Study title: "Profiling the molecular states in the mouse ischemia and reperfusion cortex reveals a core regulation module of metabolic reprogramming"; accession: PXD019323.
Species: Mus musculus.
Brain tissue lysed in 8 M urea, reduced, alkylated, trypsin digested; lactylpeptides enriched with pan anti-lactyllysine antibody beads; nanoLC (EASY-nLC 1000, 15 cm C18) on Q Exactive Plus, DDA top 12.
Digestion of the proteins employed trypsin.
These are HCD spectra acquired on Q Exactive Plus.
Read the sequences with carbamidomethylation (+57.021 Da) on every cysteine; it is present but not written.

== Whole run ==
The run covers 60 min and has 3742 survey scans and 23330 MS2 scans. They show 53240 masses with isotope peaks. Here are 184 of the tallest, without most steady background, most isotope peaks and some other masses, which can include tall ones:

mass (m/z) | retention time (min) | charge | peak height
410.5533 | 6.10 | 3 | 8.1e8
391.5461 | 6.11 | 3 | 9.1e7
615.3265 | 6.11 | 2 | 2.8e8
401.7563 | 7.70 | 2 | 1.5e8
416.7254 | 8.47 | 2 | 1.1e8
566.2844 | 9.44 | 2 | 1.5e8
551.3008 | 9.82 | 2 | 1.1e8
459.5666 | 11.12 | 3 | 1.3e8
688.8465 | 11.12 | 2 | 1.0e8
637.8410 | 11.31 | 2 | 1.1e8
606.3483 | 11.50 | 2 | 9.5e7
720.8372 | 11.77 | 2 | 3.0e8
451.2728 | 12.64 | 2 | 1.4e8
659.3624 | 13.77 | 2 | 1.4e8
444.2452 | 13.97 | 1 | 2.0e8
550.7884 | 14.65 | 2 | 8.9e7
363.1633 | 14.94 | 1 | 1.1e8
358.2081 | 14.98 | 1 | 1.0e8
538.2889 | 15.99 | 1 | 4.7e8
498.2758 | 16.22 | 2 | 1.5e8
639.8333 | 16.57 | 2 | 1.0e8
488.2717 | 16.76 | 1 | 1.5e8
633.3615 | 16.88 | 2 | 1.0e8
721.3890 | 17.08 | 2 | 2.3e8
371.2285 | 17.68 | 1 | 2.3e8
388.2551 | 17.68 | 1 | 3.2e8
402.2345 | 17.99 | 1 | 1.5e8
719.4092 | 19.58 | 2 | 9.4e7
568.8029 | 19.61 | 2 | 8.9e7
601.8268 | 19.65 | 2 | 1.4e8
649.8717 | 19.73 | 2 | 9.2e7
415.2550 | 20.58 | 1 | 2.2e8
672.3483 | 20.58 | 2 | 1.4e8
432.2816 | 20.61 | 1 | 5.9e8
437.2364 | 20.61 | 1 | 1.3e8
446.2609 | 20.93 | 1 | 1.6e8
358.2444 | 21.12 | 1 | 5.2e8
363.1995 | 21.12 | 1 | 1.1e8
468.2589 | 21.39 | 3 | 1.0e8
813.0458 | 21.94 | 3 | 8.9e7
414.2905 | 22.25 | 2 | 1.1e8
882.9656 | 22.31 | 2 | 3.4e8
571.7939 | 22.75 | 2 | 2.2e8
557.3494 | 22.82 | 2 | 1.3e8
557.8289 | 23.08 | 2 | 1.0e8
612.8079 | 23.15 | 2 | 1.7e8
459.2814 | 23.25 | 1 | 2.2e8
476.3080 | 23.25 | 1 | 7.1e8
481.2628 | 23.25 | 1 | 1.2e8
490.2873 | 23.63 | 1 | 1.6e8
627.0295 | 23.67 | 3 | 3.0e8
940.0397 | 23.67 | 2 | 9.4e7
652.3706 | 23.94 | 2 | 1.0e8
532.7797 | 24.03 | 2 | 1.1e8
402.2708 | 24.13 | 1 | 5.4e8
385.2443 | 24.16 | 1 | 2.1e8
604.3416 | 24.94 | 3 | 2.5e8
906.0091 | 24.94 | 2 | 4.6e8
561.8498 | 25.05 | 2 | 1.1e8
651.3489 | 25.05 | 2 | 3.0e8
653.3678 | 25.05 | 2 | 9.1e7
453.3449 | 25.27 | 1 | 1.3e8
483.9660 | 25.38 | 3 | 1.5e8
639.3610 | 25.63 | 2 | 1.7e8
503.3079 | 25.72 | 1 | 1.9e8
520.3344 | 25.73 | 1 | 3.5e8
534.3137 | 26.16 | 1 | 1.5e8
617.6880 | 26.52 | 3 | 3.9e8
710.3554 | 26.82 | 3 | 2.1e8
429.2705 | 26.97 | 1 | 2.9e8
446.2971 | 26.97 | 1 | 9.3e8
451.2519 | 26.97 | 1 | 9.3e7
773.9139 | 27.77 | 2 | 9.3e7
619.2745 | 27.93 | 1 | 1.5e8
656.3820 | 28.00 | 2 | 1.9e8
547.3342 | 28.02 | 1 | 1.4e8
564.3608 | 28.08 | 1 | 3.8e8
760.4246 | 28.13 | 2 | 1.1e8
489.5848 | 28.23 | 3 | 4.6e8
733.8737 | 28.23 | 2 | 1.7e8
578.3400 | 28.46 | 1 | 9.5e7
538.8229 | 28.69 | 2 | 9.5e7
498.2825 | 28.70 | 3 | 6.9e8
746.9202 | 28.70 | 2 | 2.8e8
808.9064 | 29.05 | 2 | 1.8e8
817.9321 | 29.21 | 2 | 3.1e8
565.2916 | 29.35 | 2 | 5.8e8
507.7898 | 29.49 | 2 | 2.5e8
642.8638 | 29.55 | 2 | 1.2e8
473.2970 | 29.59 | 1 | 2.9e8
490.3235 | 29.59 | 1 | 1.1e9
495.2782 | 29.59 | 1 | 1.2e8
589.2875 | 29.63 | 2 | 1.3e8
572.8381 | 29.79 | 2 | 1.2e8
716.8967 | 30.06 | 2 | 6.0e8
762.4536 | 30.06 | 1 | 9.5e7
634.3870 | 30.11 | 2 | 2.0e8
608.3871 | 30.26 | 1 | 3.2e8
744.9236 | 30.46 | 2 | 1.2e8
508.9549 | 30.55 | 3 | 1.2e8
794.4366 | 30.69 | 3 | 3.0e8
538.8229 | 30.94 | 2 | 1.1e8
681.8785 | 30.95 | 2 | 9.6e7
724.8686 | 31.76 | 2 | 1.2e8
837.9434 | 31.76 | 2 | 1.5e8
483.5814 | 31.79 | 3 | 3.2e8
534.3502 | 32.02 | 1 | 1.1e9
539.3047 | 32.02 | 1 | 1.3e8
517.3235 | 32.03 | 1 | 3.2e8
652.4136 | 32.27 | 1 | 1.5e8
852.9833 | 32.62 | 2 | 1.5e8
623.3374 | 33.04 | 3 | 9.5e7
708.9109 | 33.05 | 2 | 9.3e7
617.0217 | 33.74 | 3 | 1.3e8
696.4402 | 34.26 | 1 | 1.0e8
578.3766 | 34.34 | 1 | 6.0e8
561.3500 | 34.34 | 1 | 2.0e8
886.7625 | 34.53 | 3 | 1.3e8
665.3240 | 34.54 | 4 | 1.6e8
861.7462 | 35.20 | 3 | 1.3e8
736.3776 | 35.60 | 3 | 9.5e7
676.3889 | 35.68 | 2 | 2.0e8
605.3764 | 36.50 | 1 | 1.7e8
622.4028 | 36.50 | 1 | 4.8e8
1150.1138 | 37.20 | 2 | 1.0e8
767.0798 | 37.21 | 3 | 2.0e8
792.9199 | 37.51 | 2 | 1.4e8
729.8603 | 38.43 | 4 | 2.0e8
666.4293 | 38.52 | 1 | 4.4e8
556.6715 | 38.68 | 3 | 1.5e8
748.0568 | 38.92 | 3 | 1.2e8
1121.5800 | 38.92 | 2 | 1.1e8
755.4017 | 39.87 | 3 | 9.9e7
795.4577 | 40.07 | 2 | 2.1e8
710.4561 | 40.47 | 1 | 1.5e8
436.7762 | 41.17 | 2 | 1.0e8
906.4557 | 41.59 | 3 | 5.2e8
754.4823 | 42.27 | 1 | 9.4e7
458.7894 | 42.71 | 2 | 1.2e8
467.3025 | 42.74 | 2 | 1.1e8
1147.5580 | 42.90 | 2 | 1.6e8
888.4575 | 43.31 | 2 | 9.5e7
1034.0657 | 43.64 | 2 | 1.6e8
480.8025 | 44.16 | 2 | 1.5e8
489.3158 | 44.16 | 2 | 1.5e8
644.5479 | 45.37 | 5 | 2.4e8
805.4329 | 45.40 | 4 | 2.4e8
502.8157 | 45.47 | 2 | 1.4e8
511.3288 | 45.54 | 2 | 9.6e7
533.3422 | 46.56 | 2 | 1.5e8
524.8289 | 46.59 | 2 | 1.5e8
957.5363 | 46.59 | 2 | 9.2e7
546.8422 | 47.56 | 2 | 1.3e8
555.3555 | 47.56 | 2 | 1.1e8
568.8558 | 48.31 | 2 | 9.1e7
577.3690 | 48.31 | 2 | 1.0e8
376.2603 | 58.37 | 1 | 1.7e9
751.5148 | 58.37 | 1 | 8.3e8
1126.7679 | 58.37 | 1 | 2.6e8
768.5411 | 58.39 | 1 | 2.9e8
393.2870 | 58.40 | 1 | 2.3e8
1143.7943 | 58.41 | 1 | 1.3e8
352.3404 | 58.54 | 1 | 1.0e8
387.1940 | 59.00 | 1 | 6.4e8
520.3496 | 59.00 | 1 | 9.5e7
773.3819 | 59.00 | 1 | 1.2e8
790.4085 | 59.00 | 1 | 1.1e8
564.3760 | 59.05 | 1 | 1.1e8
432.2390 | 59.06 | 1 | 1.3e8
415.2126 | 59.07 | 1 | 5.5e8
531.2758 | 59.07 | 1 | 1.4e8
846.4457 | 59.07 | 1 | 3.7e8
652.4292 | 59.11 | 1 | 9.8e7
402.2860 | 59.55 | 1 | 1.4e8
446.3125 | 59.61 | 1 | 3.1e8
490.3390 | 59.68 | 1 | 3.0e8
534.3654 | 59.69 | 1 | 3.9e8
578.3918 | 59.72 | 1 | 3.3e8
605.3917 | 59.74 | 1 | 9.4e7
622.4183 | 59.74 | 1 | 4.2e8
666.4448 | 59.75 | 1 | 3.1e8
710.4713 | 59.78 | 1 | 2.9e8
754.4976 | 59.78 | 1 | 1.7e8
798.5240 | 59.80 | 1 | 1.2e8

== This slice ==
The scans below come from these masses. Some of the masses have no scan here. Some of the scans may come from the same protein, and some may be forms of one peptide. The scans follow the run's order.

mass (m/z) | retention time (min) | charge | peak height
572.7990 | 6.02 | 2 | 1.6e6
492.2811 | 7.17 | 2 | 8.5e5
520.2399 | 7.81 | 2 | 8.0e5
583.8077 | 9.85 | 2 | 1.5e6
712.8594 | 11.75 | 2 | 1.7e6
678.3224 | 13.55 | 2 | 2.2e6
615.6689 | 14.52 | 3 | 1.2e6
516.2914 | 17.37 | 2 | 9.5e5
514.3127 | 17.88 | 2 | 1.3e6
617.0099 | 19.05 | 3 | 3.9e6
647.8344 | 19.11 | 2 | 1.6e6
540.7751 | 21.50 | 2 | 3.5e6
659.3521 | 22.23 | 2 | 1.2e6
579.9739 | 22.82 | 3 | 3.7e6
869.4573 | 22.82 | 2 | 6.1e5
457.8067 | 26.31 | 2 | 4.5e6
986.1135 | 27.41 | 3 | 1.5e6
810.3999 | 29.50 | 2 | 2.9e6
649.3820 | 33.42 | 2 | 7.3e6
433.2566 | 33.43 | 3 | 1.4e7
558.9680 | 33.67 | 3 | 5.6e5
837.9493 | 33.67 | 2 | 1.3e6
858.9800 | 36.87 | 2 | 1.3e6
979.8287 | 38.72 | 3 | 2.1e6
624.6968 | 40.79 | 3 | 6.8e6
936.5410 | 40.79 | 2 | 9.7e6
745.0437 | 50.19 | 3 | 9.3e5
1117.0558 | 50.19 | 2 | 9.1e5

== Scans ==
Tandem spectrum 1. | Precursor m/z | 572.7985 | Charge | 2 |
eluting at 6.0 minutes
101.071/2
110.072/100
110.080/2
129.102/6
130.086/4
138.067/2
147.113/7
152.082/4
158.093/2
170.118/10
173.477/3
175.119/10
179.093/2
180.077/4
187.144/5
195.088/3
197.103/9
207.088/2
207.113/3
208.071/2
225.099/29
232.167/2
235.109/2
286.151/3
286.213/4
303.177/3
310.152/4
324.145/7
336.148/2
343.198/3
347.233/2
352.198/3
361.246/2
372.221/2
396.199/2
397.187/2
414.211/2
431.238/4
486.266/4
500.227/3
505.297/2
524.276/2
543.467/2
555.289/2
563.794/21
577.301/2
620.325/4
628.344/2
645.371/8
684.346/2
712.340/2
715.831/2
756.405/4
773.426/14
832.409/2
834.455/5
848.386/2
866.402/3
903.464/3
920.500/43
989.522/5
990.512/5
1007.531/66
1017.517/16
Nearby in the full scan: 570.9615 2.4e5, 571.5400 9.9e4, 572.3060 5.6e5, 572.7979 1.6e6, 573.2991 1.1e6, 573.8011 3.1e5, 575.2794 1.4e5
Plausible peptides: {"HSFQK[hydroxyisobutyryl]QQR": 0.90}
Source protein: Alpha-adducin (Add1, Q9QYC0)
Annotated peaks:
y1	175.119
y2	303.177
y3	431.238
y4	645.371
y5	773.426
y6	920.500
y7	1007.531
b2	225.099
b4	500.227
y1-NH3	158.093
y2-NH3	286.151
y3-NH3	414.211
y4-NH3	628.344
y5-NH3	756.405
y6-NH3	903.464
y7-H2O	989.522
y7-NH3	990.512
b2-H2O	207.088
a2	197.103
parent-H2O++	563.794
internal SF-CO	207.113
internal SF	235.109
internal QK[hydroxyisobutyryl]	343.198
internal SFQK[hydroxyisobutyryl]	577.301
immonium Q	101.071
immonium H	110.072

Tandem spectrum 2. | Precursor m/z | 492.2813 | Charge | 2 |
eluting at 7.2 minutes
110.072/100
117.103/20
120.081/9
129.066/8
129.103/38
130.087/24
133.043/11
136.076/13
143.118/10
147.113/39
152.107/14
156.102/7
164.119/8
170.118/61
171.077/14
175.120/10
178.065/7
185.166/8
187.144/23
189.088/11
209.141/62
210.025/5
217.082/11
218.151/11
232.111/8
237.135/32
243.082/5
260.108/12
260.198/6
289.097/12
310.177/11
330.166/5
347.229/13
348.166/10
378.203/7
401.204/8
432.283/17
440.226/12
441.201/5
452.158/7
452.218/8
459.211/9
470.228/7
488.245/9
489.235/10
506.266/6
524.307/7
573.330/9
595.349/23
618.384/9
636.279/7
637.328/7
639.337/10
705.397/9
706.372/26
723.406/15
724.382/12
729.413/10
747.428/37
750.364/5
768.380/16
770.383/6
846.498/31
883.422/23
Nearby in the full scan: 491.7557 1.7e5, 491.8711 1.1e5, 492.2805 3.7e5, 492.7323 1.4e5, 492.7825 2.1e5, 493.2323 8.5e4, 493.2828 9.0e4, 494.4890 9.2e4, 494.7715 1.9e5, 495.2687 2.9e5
Plausible peptides: {"HVEGK[hydroxyisobutyryl]SLK": 0.90}
Source protein: Afadin (Afdn, Q9QZQ1)
Annotated peaks:
y1	147.113
y2	260.198
y3	347.229
y5	618.384
y6	747.428
y7	846.498
b2	237.135
b5	637.328
y1-H2O	129.103
y1-NH3	130.087
y6-H2O	729.413
b3-H2O	348.166
a2	209.141
internal EGK[hydroxyisobutyryl]	401.204
immonium H	110.072

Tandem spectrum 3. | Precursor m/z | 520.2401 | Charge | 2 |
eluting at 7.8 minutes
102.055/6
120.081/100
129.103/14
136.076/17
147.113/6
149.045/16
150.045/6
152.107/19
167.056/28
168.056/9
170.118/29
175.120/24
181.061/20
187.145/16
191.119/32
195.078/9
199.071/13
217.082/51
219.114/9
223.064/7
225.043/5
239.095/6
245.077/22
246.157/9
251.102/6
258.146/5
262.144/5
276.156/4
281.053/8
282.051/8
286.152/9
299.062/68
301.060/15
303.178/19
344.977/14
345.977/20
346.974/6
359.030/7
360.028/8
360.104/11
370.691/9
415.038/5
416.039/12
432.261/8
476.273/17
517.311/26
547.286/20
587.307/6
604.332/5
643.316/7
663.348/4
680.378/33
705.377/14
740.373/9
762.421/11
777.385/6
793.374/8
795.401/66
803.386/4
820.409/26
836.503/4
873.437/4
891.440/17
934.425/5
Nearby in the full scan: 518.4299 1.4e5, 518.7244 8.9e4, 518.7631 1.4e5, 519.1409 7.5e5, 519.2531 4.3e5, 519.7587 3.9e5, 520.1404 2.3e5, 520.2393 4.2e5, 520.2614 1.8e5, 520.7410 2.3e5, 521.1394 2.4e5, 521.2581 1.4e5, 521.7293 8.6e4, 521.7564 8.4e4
Plausible peptides: {"DEDYK[hydroxyisobutyryl]QR": 0.90}
Source protein: Heterogeneous nuclear ribonucleoprotein U (Hnrnpu, Q8VEK3)
Annotated peaks:
y1	175.120
y2	303.178
y3	517.311
y4	680.378
y5	795.401
b2	245.077
b3	360.104
y2-NH3	286.152
y4-NH3	663.348
y5-H2O	777.385
a2	217.082
immonium E	102.055
immonium Y	136.076

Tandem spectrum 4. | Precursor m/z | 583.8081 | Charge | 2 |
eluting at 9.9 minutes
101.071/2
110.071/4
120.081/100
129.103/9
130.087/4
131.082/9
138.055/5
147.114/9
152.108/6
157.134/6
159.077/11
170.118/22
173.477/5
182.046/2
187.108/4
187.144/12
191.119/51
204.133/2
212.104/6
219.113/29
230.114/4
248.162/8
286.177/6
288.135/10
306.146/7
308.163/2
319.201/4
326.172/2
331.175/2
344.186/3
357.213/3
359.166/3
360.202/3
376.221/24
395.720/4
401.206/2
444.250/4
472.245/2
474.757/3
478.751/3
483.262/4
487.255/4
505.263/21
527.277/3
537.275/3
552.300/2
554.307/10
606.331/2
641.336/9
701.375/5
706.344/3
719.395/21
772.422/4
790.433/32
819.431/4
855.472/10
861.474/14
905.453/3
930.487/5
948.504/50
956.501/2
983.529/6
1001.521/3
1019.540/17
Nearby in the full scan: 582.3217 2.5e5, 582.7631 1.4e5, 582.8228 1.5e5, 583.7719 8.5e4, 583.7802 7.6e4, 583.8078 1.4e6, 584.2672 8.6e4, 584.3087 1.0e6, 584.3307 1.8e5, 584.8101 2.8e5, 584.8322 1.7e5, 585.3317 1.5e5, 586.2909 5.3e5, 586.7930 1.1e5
Plausible peptides: {"FASAAK[hydroxyisobutyryl]EGATK": 0.90}
Source protein: ADP-ribosylation factor GTPase-activating protein 1 (Arfgap1, Q9EPJ9)
Annotated peaks:
y1	147.114
y2	248.162
y3	319.201
y4	376.221
y5	505.263
y6	719.395
y6++	360.202
y7	790.433
y7++	395.720
y8	861.474
y9	948.504
y9++	474.757
y10	1019.540
b2	219.113
b3	306.146
y1-H2O	129.103
y1-NH3	130.087
y5-H2O	487.255
y7-H2O	772.422
y9-H2O	930.487
y10-H2O	1001.521
b3-H2O	288.135
a2	191.119
internal AS-CO	131.082
internal AS	159.077
internal ASA-H2O	212.104
internal ASA	230.114
internal AK[hydroxyisobutyryl]	286.177
internal K[hydroxyisobutyryl]E-H2O	326.172
internal K[hydroxyisobutyryl]E	344.186
internal AAK[hydroxyisobutyryl]	357.213
internal K[hydroxyisobutyryl]EG	401.206
internal SAAK[hydroxyisobutyryl]	444.250
internal AK[hydroxyisobutyryl]EG	472.245
immonium F	120.081

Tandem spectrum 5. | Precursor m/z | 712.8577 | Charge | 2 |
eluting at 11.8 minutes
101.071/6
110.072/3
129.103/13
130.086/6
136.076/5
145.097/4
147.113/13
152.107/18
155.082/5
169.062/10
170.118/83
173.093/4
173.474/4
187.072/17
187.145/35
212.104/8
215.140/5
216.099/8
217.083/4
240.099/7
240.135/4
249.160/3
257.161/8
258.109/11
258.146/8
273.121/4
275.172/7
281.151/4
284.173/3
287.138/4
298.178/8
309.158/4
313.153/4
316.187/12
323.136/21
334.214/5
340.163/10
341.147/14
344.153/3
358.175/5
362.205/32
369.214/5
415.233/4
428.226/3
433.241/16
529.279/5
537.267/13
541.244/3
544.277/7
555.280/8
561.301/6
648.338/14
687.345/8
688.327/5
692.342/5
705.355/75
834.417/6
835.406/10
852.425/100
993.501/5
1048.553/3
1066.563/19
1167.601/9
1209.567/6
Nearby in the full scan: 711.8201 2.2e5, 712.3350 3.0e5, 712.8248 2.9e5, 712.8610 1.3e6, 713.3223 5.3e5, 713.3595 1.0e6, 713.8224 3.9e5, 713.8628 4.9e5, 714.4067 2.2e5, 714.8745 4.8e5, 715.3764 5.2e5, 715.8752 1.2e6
Plausible peptides: {"EGATK[hydroxyisobutyryl]FGSQASQK": 0.90}
Source protein: ADP-ribosylation factor GTPase-activating protein 1 (Arfgap1, Q9EPJ9)
Annotated peaks:
y1	147.113
y2	275.172
y3	362.205
y4	433.241
y5	561.301
y6	648.338
y7	705.355
y8	852.425
y9	1066.563
y10	1167.601
b2	187.072
b3	258.109
y1-H2O	129.103
y1-NH3	130.086
y2-H2O	257.161
y2-NH3	258.146
y4-H2O	415.233
y5-NH3	544.277
y7-H2O	687.345
y7-NH3	688.327
y8-H2O	834.417
y9-H2O	1048.553
b2-H2O	169.062
b3-H2O	240.099
b4-H2O	341.147
b5-H2O	555.280
internal AT-CO	145.097
internal AT-H2O	155.082
internal AT	173.093
internal SQ	216.099
internal GSQ	273.121
internal SQA	287.138
internal TK[hydroxyisobutyryl]-H2O	298.178
internal TK[hydroxyisobutyryl]	316.187
immonium Q	101.071

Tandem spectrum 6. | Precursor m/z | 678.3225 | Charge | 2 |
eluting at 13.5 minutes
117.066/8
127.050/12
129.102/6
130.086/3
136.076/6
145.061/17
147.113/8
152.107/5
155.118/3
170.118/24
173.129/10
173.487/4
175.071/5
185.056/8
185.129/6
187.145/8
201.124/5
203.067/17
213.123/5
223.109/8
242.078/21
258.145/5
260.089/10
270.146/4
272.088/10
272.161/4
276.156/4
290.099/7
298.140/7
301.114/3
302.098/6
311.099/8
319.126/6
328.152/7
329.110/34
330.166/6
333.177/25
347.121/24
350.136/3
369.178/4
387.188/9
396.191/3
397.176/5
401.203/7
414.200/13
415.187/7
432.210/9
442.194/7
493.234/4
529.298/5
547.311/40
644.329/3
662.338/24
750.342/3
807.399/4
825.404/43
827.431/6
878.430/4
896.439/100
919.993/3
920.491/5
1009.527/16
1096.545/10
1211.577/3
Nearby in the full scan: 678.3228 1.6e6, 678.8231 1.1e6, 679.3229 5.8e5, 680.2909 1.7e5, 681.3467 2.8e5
Plausible peptides: {"GSDSIAYDK[hydroxyisobutyryl]GEK": 0.90}
Source protein: Alpha-adducin (Add1, Q9QYC0)
Annotated peaks:
y1	147.113
y2	276.156
y3	333.177
y4	547.311
y5	662.338
y6	825.404
y7	896.439
y8	1009.527
y10	1211.577
b2	145.061
b3	260.089
b4	347.121
y1-H2O	129.102
y1-NH3	130.086
y2-H2O	258.145
y4-H2O	529.298
y5-H2O	644.329
y7-H2O	878.430
b2-H2O	127.050
b3-H2O	242.078
b4-H2O	329.110
b5-H2O	442.194
a2	117.066
a4	319.126
internal SI-CO	173.129
internal SD-CO	175.071
internal SD-H2O	185.056
internal IA	185.129
internal SI	201.124
internal SD	203.067
internal SDS-H2O	272.088
internal K[hydroxyisobutyryl]G	272.161
internal SDS	290.099
internal DK[hydroxyisobutyryl]	330.166
internal AYD	350.136
internal DK[hydroxyisobutyryl]G	387.188
internal K[hydroxyisobutyryl]GE	401.203
internal YDK[hydroxyisobutyryl]	493.234
immonium Y	136.076

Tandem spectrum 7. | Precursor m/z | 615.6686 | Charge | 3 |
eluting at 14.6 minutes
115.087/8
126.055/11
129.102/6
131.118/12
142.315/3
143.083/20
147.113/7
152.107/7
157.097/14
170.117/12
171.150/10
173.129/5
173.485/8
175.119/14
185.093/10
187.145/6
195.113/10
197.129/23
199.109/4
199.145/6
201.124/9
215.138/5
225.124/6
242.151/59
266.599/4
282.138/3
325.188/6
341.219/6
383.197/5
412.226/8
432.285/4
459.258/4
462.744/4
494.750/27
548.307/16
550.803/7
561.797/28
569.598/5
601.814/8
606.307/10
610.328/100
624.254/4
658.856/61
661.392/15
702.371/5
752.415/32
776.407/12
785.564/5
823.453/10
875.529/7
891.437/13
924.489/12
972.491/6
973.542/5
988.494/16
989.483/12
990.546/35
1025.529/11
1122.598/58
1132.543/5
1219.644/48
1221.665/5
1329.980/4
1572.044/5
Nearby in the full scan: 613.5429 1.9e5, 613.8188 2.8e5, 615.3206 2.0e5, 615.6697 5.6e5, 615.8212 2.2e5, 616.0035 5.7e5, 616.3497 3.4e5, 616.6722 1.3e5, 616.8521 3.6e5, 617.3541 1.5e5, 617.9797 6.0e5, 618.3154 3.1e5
Plausible peptides: {"AAVVTSPPPTTAPHK[hydroxyisobutyryl]ER": 0.90}
Source protein: Alpha-adducin (Add1, Q9QYC0)
Annotated peaks:
y1	175.119
y5	752.415
y6	823.453
y6++	412.226
y7	924.489
y7++	462.744
y8	1025.529
y9	1122.598
y9++	561.797
y10	1219.644
y10++	610.328
y11++	658.856
y12++	702.371
b2	143.083
b3	242.151
b4	341.219
y10-NH3++	601.814
a2	115.087
internal SP-CO	157.097
internal VV-CO	171.150
internal VT-CO	173.129
internal SP	185.093
internal PP	195.113
internal PT	199.109
internal VV	199.145
internal VT	201.124
internal TSPP	383.197

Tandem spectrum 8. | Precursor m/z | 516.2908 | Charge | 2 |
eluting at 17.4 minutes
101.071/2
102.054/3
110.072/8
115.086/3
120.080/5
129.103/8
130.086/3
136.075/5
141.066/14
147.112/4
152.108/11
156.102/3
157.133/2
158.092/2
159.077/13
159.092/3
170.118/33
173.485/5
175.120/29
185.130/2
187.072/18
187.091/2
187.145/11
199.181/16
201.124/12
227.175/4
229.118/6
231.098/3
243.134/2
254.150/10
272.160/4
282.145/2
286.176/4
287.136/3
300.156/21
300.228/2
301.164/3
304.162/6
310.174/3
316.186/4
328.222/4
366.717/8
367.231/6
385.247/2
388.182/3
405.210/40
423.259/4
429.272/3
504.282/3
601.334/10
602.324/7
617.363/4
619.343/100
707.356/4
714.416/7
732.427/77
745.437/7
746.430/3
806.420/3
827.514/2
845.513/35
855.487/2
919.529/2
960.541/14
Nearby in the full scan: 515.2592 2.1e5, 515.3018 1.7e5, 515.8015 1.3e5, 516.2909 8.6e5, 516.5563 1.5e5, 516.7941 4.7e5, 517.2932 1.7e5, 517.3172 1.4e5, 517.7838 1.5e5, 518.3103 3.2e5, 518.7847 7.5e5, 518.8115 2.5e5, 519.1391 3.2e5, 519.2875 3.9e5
Plausible peptides: {"ADLLK[hydroxyisobutyryl]TER": 0.90}
Source protein: Citron Rho-interacting kinase (Cit, P49025)
Annotated peaks:
y1	175.120
y2	304.162
y3	405.210
y4	619.343
y4++	310.174
y5	732.427
y5++	366.717
y6	845.513
y6++	423.259
y7	960.541
b2	187.072
b3	300.156
y1-NH3	158.092
y2-NH3	287.136
y3-NH3	388.182
y4-H2O	601.334
y5-H2O	714.416
b3-H2O	282.145
a2	159.077
a3	272.160
internal LL-CO	199.181
internal DL-CO	201.124
internal LL	227.175
internal DL	229.118
internal TE	231.098
internal LK[hydroxyisobutyryl]-CO	300.228
internal K[hydroxyisobutyryl]T	316.186
internal LK[hydroxyisobutyryl]	328.222
internal LK[hydroxyisobutyryl]T	429.272
immonium E	102.054

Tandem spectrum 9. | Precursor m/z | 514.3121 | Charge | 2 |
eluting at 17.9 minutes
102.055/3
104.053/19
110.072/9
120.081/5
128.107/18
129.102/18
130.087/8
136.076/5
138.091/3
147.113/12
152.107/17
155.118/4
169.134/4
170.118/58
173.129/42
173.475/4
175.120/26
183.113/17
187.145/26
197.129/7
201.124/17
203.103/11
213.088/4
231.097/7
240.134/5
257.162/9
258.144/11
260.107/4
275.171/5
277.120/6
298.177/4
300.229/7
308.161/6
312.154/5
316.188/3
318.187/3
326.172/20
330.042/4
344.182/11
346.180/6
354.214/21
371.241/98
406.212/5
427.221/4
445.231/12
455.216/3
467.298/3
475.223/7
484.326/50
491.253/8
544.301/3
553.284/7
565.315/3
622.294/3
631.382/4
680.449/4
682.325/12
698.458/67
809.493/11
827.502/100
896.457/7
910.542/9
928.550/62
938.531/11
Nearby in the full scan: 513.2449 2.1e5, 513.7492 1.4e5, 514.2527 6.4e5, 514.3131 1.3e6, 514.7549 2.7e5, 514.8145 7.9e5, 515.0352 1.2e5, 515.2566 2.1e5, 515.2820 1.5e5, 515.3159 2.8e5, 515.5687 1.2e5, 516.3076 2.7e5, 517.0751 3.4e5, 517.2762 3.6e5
Plausible peptides: {"VTEK[hydroxyisobutyryl]IPVR": 0.90}
Source protein: Heterogeneous nuclear ribonucleoprotein U (Hnrnpu, Q8VEK3)
Annotated peaks:
y1	175.120
y3	371.241
y4	484.326
y5	698.458
y6	827.502
y7	928.550
b2	201.124
b4	544.301
y2-NH3	257.162
y3-NH3	354.214
y4-NH3	467.298
y6-H2O	809.493
y7-H2O	910.542
b2-H2O	183.113
b3-H2O	312.154
a2	173.129
internal PV-CO	169.134
internal PV	197.129
internal TE-CO	203.103
internal TE-H2O	213.088
internal TE	231.097
internal EK[hydroxyisobutyryl]-CO	316.188
internal EK[hydroxyisobutyryl]-H2O	326.172
internal EK[hydroxyisobutyryl]	344.182
internal TEK[hydroxyisobutyryl]-H2O	427.221
internal TEK[hydroxyisobutyryl]	445.231
immonium E	102.055

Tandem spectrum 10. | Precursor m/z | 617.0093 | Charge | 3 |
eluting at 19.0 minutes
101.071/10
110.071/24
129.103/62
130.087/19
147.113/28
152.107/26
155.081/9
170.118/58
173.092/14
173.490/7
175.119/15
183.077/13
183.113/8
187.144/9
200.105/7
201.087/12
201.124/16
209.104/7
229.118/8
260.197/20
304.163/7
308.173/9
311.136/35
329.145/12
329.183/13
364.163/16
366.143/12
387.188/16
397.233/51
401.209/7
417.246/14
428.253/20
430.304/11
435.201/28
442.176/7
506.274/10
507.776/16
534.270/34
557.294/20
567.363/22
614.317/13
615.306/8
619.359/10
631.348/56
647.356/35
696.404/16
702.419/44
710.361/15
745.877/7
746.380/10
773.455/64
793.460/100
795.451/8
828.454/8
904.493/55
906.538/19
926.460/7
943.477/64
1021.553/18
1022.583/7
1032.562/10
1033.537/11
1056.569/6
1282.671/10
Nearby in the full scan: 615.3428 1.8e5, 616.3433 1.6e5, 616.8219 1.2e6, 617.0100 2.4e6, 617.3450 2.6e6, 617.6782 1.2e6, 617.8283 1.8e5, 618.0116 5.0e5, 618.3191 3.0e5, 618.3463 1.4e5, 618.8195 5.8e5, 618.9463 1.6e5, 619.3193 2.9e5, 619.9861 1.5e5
Plausible peptides: {"KAEVEGK[hydroxyisobutyryl]DLPEHAVLK": 0.90}
Source protein: Heterogeneous nuclear ribonucleoprotein U (Hnrnpu, Q8VEK3)
Annotated peaks:
y1	147.113
y2	260.197
y4	430.304
y5	567.363
y6	696.404
y7	793.460
y7++	397.233
y8	906.538
y9	1021.553
b3	329.183
b4	428.253
b5	557.294
b6	614.317
b7	828.454
b8	943.477
b9	1056.569
b11	1282.671
b12++	710.361
b13++	745.877
y1-H2O	129.103
y1-NH3	130.087
b2-NH3	183.113
b8-NH3	926.460
internal HAV	308.173
internal PEH	364.163
internal GK[hydroxyisobutyryl]D	387.188
internal PEHA	435.201
internal PEHAV	534.270
internal PEHAVL	647.356
immonium H	110.071
b13++ 13C	746.380

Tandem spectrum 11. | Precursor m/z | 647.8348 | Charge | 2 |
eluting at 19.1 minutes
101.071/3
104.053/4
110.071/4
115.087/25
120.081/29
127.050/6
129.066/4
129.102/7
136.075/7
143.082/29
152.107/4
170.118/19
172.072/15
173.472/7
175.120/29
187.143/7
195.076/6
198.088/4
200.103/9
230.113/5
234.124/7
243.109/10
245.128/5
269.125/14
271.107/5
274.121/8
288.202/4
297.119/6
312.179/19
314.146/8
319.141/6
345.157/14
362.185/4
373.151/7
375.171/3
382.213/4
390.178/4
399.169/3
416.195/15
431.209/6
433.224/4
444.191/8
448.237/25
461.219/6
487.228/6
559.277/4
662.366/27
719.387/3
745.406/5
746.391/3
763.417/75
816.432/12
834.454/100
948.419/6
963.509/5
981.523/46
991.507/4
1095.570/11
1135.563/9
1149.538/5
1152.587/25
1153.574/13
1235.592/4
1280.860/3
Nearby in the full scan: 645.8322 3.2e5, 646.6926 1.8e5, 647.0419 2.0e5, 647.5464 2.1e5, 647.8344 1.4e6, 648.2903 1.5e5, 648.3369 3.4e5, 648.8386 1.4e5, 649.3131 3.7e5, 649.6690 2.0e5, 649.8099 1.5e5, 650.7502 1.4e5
Plausible peptides: {"AAGNFATK[hydroxyisobutyryl]CIR": 0.90}
Source protein: Afadin (Afdn, Q9QZQ1)
Annotated peaks:
y1	175.120
y2	288.202
y3	448.237
y4	662.366
y5	763.417
y5++	382.213
y6	834.454
y7	981.523
y8	1095.570
y9	1152.587
b2	143.082
b3	200.103
b4	314.146
b5	461.219
y3-NH3	431.209
y5-H2O	745.406
y5-NH3	746.391
y6-H2O	816.432
y7-H2O	963.509
y9-NH3	1135.563
b4-NH3	297.119
b5-NH3	444.191
a2	115.087
a5	433.224
internal AG-CO	101.071
internal AG	129.066
internal GN	172.072
internal AGN	243.109
internal CI	274.121
internal GNF	319.141
internal K[hydroxyisobutyryl]C	375.171
internal AGNF	390.178
immonium F	120.081

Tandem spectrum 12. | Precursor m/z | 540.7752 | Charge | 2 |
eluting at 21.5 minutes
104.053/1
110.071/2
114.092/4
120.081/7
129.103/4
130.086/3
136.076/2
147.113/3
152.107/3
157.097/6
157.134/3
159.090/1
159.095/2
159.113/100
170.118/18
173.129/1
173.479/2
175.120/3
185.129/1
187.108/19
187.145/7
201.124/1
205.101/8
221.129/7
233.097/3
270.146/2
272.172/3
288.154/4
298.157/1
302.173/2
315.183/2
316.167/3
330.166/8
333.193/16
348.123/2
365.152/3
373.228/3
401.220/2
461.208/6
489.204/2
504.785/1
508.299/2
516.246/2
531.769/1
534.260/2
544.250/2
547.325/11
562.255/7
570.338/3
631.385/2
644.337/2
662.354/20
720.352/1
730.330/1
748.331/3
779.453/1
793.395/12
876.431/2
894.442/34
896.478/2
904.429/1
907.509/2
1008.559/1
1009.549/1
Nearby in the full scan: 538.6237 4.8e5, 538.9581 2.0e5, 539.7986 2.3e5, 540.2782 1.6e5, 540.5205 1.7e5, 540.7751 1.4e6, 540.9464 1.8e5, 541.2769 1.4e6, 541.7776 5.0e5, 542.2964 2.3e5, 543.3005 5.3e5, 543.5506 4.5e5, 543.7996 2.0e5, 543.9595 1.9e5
Plausible peptides: {"SVTMDK[hydroxyisobutyryl]WK": 0.90}
Source protein: ADP-ribosylation factor GTPase-activating protein 1 (Arfgap1, Q9EPJ9)
Annotated peaks:
y1	147.113
y2	333.193
y3	547.325
y4	662.354
y5	793.395
y6	894.442
b2	187.108
b3	288.154
y1-H2O	129.103
y1-NH3	130.086
y2-H2O	315.183
y2-NH3	316.167
y4-H2O	644.337
y6-H2O	876.431
b3-H2O	270.146
a2	159.113
parent-H2O++	531.769
internal VT-CO	173.129
internal VT	201.124
internal TM-CO	205.101
internal TM	233.097
internal DK[hydroxyisobutyryl]-CO	302.173
internal DK[hydroxyisobutyryl]	330.166
internal TMD	348.123
internal K[hydroxyisobutyryl]W	401.220
internal MDK[hydroxyisobutyryl]	461.208
internal DK[hydroxyisobutyryl]W	516.246
internal TMDK[hydroxyisobutyryl]	562.255
immonium M	104.053
immonium W	159.090

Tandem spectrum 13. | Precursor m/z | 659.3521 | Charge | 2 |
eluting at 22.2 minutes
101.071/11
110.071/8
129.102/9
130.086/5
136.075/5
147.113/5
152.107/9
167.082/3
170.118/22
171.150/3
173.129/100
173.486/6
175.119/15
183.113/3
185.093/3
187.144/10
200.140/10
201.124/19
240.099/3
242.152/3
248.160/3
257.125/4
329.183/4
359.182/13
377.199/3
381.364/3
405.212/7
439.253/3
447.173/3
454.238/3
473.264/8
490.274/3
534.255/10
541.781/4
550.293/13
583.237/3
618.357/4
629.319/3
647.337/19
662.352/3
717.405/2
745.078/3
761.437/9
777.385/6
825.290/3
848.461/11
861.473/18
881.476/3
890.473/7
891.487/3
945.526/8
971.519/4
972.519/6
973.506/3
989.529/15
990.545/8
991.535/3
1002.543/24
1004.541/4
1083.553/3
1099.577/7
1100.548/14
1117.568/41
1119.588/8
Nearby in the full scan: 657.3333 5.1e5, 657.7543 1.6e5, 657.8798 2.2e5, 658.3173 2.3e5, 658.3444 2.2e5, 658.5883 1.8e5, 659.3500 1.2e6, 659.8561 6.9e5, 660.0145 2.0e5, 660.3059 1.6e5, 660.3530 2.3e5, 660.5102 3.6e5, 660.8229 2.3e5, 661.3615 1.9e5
Plausible peptides: {"SLQQK[hydroxyisobutyryl]LETER": 0.90}
Source protein: Citron Rho-interacting kinase (Cit, P49025)
Annotated peaks:
y1	175.119
y3	405.212
y4	534.255
y5	647.337
y6	861.473
y7	989.529
b2	201.124
b3	329.183
y7-H2O	971.519
y8-H2O	1099.577
y8-H2O++	550.293
b2-H2O	183.113
a2	173.129
internal LQ	242.152
internal QQ	257.125
immonium Q	101.071

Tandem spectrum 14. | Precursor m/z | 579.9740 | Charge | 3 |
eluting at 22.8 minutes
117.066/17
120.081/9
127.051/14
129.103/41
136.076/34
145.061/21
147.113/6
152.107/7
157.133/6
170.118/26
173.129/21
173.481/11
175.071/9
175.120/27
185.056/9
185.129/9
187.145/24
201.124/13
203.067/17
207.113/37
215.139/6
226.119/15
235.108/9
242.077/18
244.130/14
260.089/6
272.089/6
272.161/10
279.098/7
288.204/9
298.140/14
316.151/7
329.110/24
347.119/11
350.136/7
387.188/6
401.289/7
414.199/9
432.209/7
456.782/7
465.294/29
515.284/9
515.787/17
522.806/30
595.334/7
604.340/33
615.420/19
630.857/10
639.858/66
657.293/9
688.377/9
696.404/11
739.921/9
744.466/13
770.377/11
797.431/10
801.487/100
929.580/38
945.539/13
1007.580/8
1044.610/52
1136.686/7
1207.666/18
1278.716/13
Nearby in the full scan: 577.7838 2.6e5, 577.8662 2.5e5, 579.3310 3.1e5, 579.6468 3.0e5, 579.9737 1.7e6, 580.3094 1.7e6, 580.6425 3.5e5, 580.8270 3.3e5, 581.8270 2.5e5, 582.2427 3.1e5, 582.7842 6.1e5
Against scan 6, this peptide measures about 382.27 Da heavier. Recurring here: that scan's b2, b3 and b4. Shifted by that mass: that scan's y4 to 929.580 (y7 here), y5 to 1044.610 (y8 here), y6 to 1207.666 (y9 here), y7 to 1278.716 (y10 here).
Plausible peptides: {"GSDSIAYDKGEK[hydroxyisobutyryl]LLR": 0.90}
Source protein: Alpha-adducin (Add1, Q9QYC0)
Annotated peaks:
y1	175.120
y2	288.204
y3	401.289
y4	615.420
y5	744.466
y6	801.487
y7	929.580
y7++	465.294
y8	1044.610
y8++	522.806
y9	1207.666
y9++	604.340
y10	1278.716
y10++	639.858
y11++	696.404
y12++	739.921
y13++	797.431
b2	145.061
b3	260.089
b4	347.119
y7-NH3++	456.782
y9-H2O++	595.334
y10-H2O++	630.857
b2-H2O	127.051
b3-H2O	242.077
b4-H2O	329.110
a2	117.066
internal IA-CO	157.133
internal SI-CO	173.129
internal SD-CO	175.071
internal SD-H2O	185.056
internal IA	185.129
internal SI	201.124
internal SD	203.067
internal AY-CO	207.113
internal AY	235.108
internal DK	244.130
internal SIA	272.161
internal YD	279.098
internal DSI-H2O	298.140
internal DSI	316.151
internal AYD	350.136
internal DSIA	387.188
immonium Y	136.076

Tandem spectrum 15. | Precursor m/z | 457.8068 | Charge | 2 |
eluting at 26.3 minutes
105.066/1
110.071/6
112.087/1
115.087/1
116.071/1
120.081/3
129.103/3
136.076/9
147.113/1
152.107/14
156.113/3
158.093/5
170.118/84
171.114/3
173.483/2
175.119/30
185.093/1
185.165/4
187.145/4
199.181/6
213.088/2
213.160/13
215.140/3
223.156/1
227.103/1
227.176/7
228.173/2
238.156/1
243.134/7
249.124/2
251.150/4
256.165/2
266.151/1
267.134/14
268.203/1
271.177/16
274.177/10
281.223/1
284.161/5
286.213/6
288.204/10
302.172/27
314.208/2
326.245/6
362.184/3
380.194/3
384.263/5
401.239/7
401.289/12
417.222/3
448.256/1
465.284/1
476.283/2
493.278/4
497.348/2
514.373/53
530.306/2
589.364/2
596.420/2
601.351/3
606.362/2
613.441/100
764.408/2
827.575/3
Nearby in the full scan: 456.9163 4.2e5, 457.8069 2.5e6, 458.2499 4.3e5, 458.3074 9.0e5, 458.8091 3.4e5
Plausible peptides: {"SK[hydroxyisobutyryl]VLILR": 0.90}
Source protein: Alpha-adducin (Add1, Q9QYC0)
Annotated peaks:
y1	175.119
y2	288.204
y3	401.289
y4	514.373
y5	613.441
y6	827.575
b2	302.172
b3	401.239
b5++	314.208
y1-NH3	158.093
y2-NH3	271.177
y3-NH3	384.263
y4-NH3	497.348
y5-NH3	596.420
b2-H2O	284.161
a2	274.177
internal VL-CO	185.165
internal LI-CO	199.181
internal VL	213.160
internal LI	227.176
internal VLI	326.245
immonium R-NH3	112.087

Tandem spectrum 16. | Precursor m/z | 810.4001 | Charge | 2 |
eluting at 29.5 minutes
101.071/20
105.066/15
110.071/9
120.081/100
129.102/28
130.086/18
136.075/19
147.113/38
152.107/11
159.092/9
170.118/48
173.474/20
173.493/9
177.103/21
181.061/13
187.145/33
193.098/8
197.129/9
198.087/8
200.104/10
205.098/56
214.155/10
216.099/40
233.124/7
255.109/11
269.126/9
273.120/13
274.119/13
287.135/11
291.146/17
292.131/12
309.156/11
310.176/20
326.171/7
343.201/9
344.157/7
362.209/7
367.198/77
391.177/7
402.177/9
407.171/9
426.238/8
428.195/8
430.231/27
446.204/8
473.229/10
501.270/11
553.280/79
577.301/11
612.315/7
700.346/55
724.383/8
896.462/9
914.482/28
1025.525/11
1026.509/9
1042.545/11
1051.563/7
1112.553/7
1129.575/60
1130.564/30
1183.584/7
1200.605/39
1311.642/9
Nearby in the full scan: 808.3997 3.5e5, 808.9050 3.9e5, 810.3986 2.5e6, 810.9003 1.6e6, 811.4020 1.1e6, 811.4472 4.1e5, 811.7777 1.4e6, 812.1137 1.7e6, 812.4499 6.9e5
Plausible peptides: {"FGSQASQK[hydroxyisobutyryl]FWGYK": 0.90}
Source protein: a variant or close relative of ADP-ribosylation factor GTPase-activating protein 1 (Arfgap1, Q9EPJ9)
Annotated peaks:
y1	147.113
y2	310.176
y3	367.198
y4	553.280
y5	700.346
y6	914.482
y7	1042.545
y8	1129.575
y9	1200.605
b2	205.098
b3	292.131
y1-H2O	129.102
y1-NH3	130.086
y7-NH3	1025.525
y8-NH3	1112.553
y9-NH3	1183.584
y10-NH3	1311.642
b3-H2O	274.119
b4-H2O	402.177
a2	177.103
internal SQ-H2O	198.087
internal QA	200.104
internal SQ	216.099
internal GSQ-H2O	255.109
internal SQA-H2O	269.126
internal GSQ	273.120
internal SQA	287.135
internal QK[hydroxyisobutyryl]	343.201
internal GSQA	344.157
internal K[hydroxyisobutyryl]F	362.209
internal FWG	391.177
internal WGY	407.171
internal SQK[hydroxyisobutyryl]	430.231
internal ASQK[hydroxyisobutyryl]	501.270
internal SQK[hydroxyisobutyryl]F	577.301
immonium Q	101.071
immonium F	120.081
immonium Y	136.075
immonium W	159.092

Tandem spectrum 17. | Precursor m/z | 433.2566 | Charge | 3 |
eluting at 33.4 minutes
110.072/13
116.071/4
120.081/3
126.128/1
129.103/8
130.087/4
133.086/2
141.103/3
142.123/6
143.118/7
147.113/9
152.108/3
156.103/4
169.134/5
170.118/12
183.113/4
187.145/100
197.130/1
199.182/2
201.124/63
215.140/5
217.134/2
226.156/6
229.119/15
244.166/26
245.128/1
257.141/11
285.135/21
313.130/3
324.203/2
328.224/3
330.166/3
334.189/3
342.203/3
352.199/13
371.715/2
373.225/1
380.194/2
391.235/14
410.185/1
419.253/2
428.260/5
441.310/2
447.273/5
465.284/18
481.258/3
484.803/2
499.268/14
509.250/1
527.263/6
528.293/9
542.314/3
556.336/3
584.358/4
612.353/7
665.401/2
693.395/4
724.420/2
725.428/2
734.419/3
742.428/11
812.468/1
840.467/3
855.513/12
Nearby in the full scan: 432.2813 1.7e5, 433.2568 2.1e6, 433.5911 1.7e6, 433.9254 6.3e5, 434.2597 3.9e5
Plausible peptides: {"TLDILK[hydroxyisobutyryl]HFPK": 0.90}
Source protein: NADH dehydrogenase [ubiquinone] 1 alpha subcomplex subunit 5 (Ndufa5, Q9CPP6)
Annotated peaks:
y1	147.113
y2	244.166
y3	391.235
y4	528.293
y5	742.428
y5++	371.715
y6	855.513
y6++	428.260
y7++	484.803
y8++	542.314
b2	215.140
b3	330.166
b5	556.336
y1-H2O	129.103
y1-NH3	130.087
y2-H2O	226.156
y3-H2O	373.225
b2-H2O	197.130
a2	187.145
internal LD-CO	201.124
internal FP-CO	217.134
internal LD	229.119
internal FP	245.128
internal HF-CO	257.141
internal HF	285.135
internal K[hydroxyisobutyryl]H-CO	324.203
internal LK[hydroxyisobutyryl]	328.224
internal LDI	342.203
internal K[hydroxyisobutyryl]H	352.199
internal ILK[hydroxyisobutyryl]	441.310
internal LK[hydroxyisobutyryl]H	465.284
internal K[hydroxyisobutyryl]HF	499.268
internal LK[hydroxyisobutyryl]HF	612.353
immonium H	110.072
immonium F	120.081

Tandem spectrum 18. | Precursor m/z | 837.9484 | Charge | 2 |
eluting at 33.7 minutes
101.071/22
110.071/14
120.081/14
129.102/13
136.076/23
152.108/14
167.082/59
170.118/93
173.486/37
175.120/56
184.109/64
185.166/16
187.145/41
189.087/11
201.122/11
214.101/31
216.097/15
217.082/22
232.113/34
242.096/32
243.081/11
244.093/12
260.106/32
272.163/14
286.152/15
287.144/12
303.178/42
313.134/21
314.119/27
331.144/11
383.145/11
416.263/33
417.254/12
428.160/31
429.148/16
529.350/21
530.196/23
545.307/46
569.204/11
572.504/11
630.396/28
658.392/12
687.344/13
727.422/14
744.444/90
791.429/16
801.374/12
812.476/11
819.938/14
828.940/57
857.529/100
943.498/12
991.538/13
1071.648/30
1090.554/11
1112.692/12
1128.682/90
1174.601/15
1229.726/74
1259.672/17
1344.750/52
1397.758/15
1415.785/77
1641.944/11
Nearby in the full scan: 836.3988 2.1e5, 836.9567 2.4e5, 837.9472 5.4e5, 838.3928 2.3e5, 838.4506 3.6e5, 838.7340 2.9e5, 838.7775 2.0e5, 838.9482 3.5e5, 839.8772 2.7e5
Plausible peptides: {"QMADTGK[hydroxyisobutyryl]LNTLLQR": 0.90}
Source protein: Heterogeneous nuclear ribonucleoprotein U (Hnrnpu, Q8VEK3)
Annotated peaks:
y1	175.120
y2	303.178
y3	416.263
y4	529.350
y5	630.396
y6	744.444
y7	857.529
y8	1071.648
y9	1128.682
y10	1229.726
y11	1344.750
y12	1415.785
b2	260.106
b3	331.144
y2-NH3	286.152
y6-NH3	727.422
y12-H2O	1397.758
b2-H2O	242.096
b2-NH3	243.081
b3-H2O	313.134
b3-NH3	314.119
b4-H2O	428.160
b4-NH3	429.148
b5-NH3	530.196
a1	101.071
a2	232.113
parent-H2O++	828.940
internal DT-CO	189.087
internal NT	216.097
internal DT	217.082
internal GK[hydroxyisobutyryl]	272.163

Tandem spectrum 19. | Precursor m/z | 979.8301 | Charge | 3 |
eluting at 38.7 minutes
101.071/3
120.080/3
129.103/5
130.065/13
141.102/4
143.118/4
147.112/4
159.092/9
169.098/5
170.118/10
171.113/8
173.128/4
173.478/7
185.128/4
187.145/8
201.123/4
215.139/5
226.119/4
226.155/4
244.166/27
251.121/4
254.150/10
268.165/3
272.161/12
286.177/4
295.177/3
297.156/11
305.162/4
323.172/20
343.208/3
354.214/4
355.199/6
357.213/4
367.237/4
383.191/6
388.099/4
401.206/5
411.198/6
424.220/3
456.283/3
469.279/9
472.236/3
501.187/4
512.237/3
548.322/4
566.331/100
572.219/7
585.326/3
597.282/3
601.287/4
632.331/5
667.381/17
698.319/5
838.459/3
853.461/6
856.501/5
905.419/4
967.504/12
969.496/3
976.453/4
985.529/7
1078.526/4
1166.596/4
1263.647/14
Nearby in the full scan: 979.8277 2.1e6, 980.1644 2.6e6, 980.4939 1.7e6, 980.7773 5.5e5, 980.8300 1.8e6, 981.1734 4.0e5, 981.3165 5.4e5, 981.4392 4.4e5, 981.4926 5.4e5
Plausible peptides: {"VATLAEGK[hydroxyisobutyryl]EWSLESSPAQNWTPPQPK": 0.90}
Source protein: ADP-ribosylation factor GTPase-activating protein 1 (Arfgap1, Q9EPJ9)
Annotated peaks:
y1	147.112
y2	244.166
y4	469.279
y5	566.331
y6	667.381
y7	853.461
y8	967.504
y10	1166.596
y11	1263.647
y11++	632.331
b2	171.113
b3	272.161
b5	456.283
b6	585.326
b9	985.529
y1-H2O	129.103
y2-H2O	226.155
y3-H2O	354.214
y3-NH3	355.199
y9-NH3	1078.526
b3-H2O	254.150
b4-H2O	367.237
b8-H2O	838.459
a2	143.118
internal PA-CO	141.102
internal PA	169.098
internal SL-CO	173.128
internal LA	185.128
internal TL-CO	187.145
internal SL	201.123
internal TL	215.139
internal PQ	226.119
internal ATL-H2O	268.165
internal ATL	286.177
internal PAQ	297.156
internal PPQ	323.172
internal ATLA	357.213
internal EGK[hydroxyisobutyryl]-H2O	383.191
internal EGK[hydroxyisobutyryl]	401.206
internal PAQN	411.198
internal TPPQ	424.220
internal PAQNW	597.282
immonium Q	101.071
immonium W	159.092

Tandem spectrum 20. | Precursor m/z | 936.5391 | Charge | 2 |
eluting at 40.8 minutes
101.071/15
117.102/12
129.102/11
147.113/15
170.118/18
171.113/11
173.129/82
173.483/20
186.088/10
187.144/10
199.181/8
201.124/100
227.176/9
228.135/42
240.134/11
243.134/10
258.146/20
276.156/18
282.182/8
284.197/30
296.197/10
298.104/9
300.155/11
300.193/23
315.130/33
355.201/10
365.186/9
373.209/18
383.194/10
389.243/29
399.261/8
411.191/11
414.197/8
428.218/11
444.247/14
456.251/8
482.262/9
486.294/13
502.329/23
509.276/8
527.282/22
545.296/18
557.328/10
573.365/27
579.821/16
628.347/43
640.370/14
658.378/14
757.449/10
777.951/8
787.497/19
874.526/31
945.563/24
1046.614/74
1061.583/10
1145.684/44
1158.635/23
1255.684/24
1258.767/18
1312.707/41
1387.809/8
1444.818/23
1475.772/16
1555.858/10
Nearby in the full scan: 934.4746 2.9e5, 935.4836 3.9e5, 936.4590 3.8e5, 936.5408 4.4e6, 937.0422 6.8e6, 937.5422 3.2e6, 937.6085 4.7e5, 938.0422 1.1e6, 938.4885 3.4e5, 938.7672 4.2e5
Plausible peptides: {"SLVQGELVTASK[hydroxyisobutyryl]AIIEK": 0.90}
Source protein: Alpha-adducin (Add1, Q9QYC0)
Annotated peaks:
y1	147.113
y2	276.156
y3	389.243
y4	502.329
y5	573.365
y6	787.497
y7	874.526
y8	945.563
y9	1046.614
y10	1145.684
y11	1258.767
y12	1387.809
y13	1444.818
b2	201.124
b3	300.193
y1-H2O	129.102
y2-H2O	258.146
y14-NH3	1555.858
y14-H2O++	777.951
b3-H2O	282.182
a2	173.129
internal QG	186.088
internal II-CO	199.181
internal II	227.176
internal VQ	228.135
internal EL	243.134
internal GEL	300.155
internal QGE	315.130
internal ASK[hydroxyisobutyryl]-H2O	355.201
internal ASK[hydroxyisobutyryl]	373.209
internal K[hydroxyisobutyryl]AI	399.261
internal VQGE	414.197
internal QGEL	428.218
internal ASK[hydroxyisobutyryl]A	444.247
internal SK[hydroxyisobutyryl]AI	486.294
immonium Q	101.071

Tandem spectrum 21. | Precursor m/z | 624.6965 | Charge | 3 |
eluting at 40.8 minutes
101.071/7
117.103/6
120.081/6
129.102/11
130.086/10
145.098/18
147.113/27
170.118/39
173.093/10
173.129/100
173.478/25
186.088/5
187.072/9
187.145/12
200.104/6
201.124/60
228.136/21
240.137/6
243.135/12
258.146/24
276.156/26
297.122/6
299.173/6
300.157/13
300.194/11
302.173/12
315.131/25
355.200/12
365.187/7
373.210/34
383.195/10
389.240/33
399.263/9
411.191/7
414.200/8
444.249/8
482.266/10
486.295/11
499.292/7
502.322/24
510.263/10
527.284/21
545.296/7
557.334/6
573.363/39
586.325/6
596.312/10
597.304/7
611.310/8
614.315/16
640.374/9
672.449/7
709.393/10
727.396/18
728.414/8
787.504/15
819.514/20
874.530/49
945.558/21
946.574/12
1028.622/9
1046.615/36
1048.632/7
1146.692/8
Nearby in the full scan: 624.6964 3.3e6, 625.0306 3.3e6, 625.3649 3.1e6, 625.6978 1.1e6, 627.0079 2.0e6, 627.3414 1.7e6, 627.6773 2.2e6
The same neutral mass as scan 20, at another charge and at about the same time. Recurring here: that scan's y2, y3, y4, y5, y6, y7, y8 and y9.
Plausible peptides: {"SLVQGELVTASK[hydroxyisobutyryl]AIIEK": 0.90}
Source protein: Alpha-adducin (Add1, Q9QYC0)
Annotated peaks:
y1	147.113
y2	276.156
y3	389.240
y4	502.322
y5	573.363
y6	787.504
y7	874.530
y8	945.558
y9	1046.615
b2	201.124
b3	300.194
b6	614.315
b7	727.396
y1-H2O	129.102
y1-NH3	130.086
y2-H2O	258.146
b6-H2O	596.312
b7-H2O	709.393
a2	173.129
a6	586.325
internal TA-CO	145.098
internal TA	173.093
internal QG	186.088
internal GE	187.072
internal VQ	228.136
internal EL	243.135
internal QGE-H2O	297.122
internal GEL	300.157
internal SK[hydroxyisobutyryl]	302.173
internal QGE	315.131
internal ASK[hydroxyisobutyryl]-H2O	355.200
internal ASK[hydroxyisobutyryl]	373.210
internal K[hydroxyisobutyryl]AI	399.263
internal VQGE	414.200
internal ASK[hydroxyisobutyryl]A	444.249
internal SK[hydroxyisobutyryl]AI	486.295
immonium Q	101.071

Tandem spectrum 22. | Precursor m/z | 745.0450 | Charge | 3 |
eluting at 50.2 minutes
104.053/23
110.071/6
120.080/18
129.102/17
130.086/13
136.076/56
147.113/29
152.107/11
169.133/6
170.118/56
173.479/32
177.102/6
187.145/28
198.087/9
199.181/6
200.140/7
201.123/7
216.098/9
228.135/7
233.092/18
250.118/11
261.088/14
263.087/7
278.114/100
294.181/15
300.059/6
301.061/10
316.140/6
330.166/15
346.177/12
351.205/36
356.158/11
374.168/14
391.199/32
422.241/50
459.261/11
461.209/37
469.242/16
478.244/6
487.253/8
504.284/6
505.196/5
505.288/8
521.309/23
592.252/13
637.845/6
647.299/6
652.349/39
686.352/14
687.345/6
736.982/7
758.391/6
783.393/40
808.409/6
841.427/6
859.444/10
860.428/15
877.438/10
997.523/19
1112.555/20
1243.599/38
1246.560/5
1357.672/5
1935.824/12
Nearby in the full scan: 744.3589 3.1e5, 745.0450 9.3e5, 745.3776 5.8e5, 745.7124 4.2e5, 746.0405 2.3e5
Plausible peptides: {"YNILGTNTIMDK[hydroxyisobutyryl]MMVAGFK": 0.90}
Source protein: Heterogeneous nuclear ribonucleoprotein U (Hnrnpu, Q8VEK3)
Annotated peaks:
y1	147.113
y2	294.181
y3	351.205
y4	422.241
y5	521.309
y6	652.349
y7	783.393
y8	997.523
y9	1112.555
y10	1243.599
b2	278.114
b3	391.199
b4	504.284
b8	877.438
y1-H2O	129.102
y1-NH3	130.086
b2-NH3	261.088
b3-NH3	374.168
b4-NH3	487.253
b7-H2O	758.391
b8-H2O	859.444
b8-NH3	860.428
a2	250.118
internal TN-H2O	198.087
internal NI-CO	200.140
internal TN	216.098
internal NI	228.135
internal MM	263.087
internal DK[hydroxyisobutyryl]	330.166
internal MDK[hydroxyisobutyryl]	461.209
internal MDK[hydroxyisobutyryl]M	592.252
immonium M	104.053
immonium F	120.080
immonium Y	136.076

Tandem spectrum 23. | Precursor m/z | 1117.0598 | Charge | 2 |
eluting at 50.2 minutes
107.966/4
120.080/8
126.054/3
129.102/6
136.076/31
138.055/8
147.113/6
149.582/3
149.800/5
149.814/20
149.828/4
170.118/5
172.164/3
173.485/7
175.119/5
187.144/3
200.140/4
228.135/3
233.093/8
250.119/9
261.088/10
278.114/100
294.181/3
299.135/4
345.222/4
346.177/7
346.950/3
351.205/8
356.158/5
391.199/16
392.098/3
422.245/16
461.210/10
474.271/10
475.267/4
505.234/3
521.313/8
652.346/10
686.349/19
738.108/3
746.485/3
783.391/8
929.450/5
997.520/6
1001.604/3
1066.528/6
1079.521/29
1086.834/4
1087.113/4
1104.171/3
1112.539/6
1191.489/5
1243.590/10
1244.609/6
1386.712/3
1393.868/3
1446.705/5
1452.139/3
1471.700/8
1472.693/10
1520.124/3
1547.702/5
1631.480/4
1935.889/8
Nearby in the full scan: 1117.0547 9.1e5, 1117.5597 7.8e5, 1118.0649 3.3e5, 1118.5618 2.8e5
Same neutral mass as scan 22, in a different charge state and at about the same time. Recurring here: that scan's y3, y4, y5, y6, y7, y8, y9 and y10.
Plausible peptides: {"YNILGTNTIMDK[hydroxyisobutyryl]MMVAGFK": 0.90}
Source protein: Heterogeneous nuclear ribonucleoprotein U (Hnrnpu, Q8VEK3)
Annotated peaks:
y1	147.113
y2	294.181
y3	351.205
y4	422.245
y5	521.313
y6	652.346
y7	783.391
y8	997.520
y9	1112.539
y10	1243.590
b2	278.114
b3	391.199
y1-H2O	129.102
b2-NH3	261.088
a2	250.119
internal NI-CO	200.140
internal NI	228.135
internal MDK[hydroxyisobutyryl]	461.210
immonium F	120.080
immonium Y	136.076

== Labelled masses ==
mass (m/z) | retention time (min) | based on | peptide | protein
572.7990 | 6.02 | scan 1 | HSFQK[hydroxyisobutyryl]QQR | Add1
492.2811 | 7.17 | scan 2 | HVEGK[hydroxyisobutyryl]SLK | Afdn
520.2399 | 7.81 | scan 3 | DEDYK[hydroxyisobutyryl]QR | Hnrnpu
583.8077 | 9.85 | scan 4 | FASAAK[hydroxyisobutyryl]EGATK | Arfgap1
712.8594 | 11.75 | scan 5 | EGATK[hydroxyisobutyryl]FGSQASQK | Arfgap1
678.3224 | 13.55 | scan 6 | GSDSIAYDK[hydroxyisobutyryl]GEK | Add1
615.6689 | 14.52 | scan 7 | AAVVTSPPPTTAPHK[hydroxyisobutyryl]ER | Add1
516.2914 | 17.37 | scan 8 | ADLLK[hydroxyisobutyryl]TER | Cit
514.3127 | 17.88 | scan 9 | VTEK[hydroxyisobutyryl]IPVR | Hnrnpu
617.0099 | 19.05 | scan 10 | KAEVEGK[hydroxyisobutyryl]DLPEHAVLK | Hnrnpu
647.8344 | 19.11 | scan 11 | AAGNFATK[hydroxyisobutyryl]CIR | Afdn
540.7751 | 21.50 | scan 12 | SVTMDK[hydroxyisobutyryl]WK | Arfgap1
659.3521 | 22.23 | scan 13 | SLQQK[hydroxyisobutyryl]LETER | Cit
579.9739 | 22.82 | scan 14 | GSDSIAYDKGEK[hydroxyisobutyryl]LLR | Add1
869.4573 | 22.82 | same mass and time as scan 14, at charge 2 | GSDSIAYDKGEK[hydroxyisobutyryl]LLR | Add1
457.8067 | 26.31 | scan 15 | SK[hydroxyisobutyryl]VLILR | Add1
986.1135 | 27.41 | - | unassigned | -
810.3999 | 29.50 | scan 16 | FGSQASQK[hydroxyisobutyryl]FWGYK | a variant or close relative of Arfgap1
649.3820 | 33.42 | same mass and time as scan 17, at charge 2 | TLDILK[hydroxyisobutyryl]HFPK | Ndufa5
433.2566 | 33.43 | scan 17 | TLDILK[hydroxyisobutyryl]HFPK | Ndufa5
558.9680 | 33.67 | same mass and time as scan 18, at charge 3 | QMADTGK[hydroxyisobutyryl]LNTLLQR | Hnrnpu
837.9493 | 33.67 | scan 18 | QMADTGK[hydroxyisobutyryl]LNTLLQR | Hnrnpu
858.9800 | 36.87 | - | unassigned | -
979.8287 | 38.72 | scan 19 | VATLAEGK[hydroxyisobutyryl]EWSLESSPAQNWTPPQPK | Arfgap1
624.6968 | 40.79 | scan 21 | SLVQGELVTASK[hydroxyisobutyryl]AIIEK | Add1
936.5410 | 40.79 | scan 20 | SLVQGELVTASK[hydroxyisobutyryl]AIIEK | Add1
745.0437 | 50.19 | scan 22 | YNILGTNTIMDK[hydroxyisobutyryl]MMVAGFK | Hnrnpu
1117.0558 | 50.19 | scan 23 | YNILGTNTIMDK[hydroxyisobutyryl]MMVAGFK | Hnrnpu

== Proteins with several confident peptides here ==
- Scans 1, 6, 7, 14, 15, 20 and 21: 6 peptides of Alpha-adducin (Add1, Q9QYC0). These scans cover residues 7-23, 132-146, 294-300, 435-442 and 532-548 of its 735 residues.
- Scans 2 and 11: 2 peptides of Afadin (Afdn, Q9QZQ1). These scans cover residues 51-61 and 358-365 of its 1820 residues.
- Scans 3, 9, 10, 18, 22 and 23: 5 peptides of Heterogeneous nuclear ribonucleoprotein U (Hnrnpu, Q8VEK3). These scans cover residues 316-323, 501-519, 521-534, 586-592 and 596-611 of its 800 residues.
- Scans 4, 5, 12, 16 and 19: 5 peptides of ADP-ribosylation factor GTPase-activating protein 1 (Arfgap1, Q9EPJ9) or of its close relatives.
- Scans 8 and 13: 2 peptides of Citron Rho-interacting kinase (Cit, P49025). These scans cover residues 1178-1187 and 1225-1232 of its 2055 residues.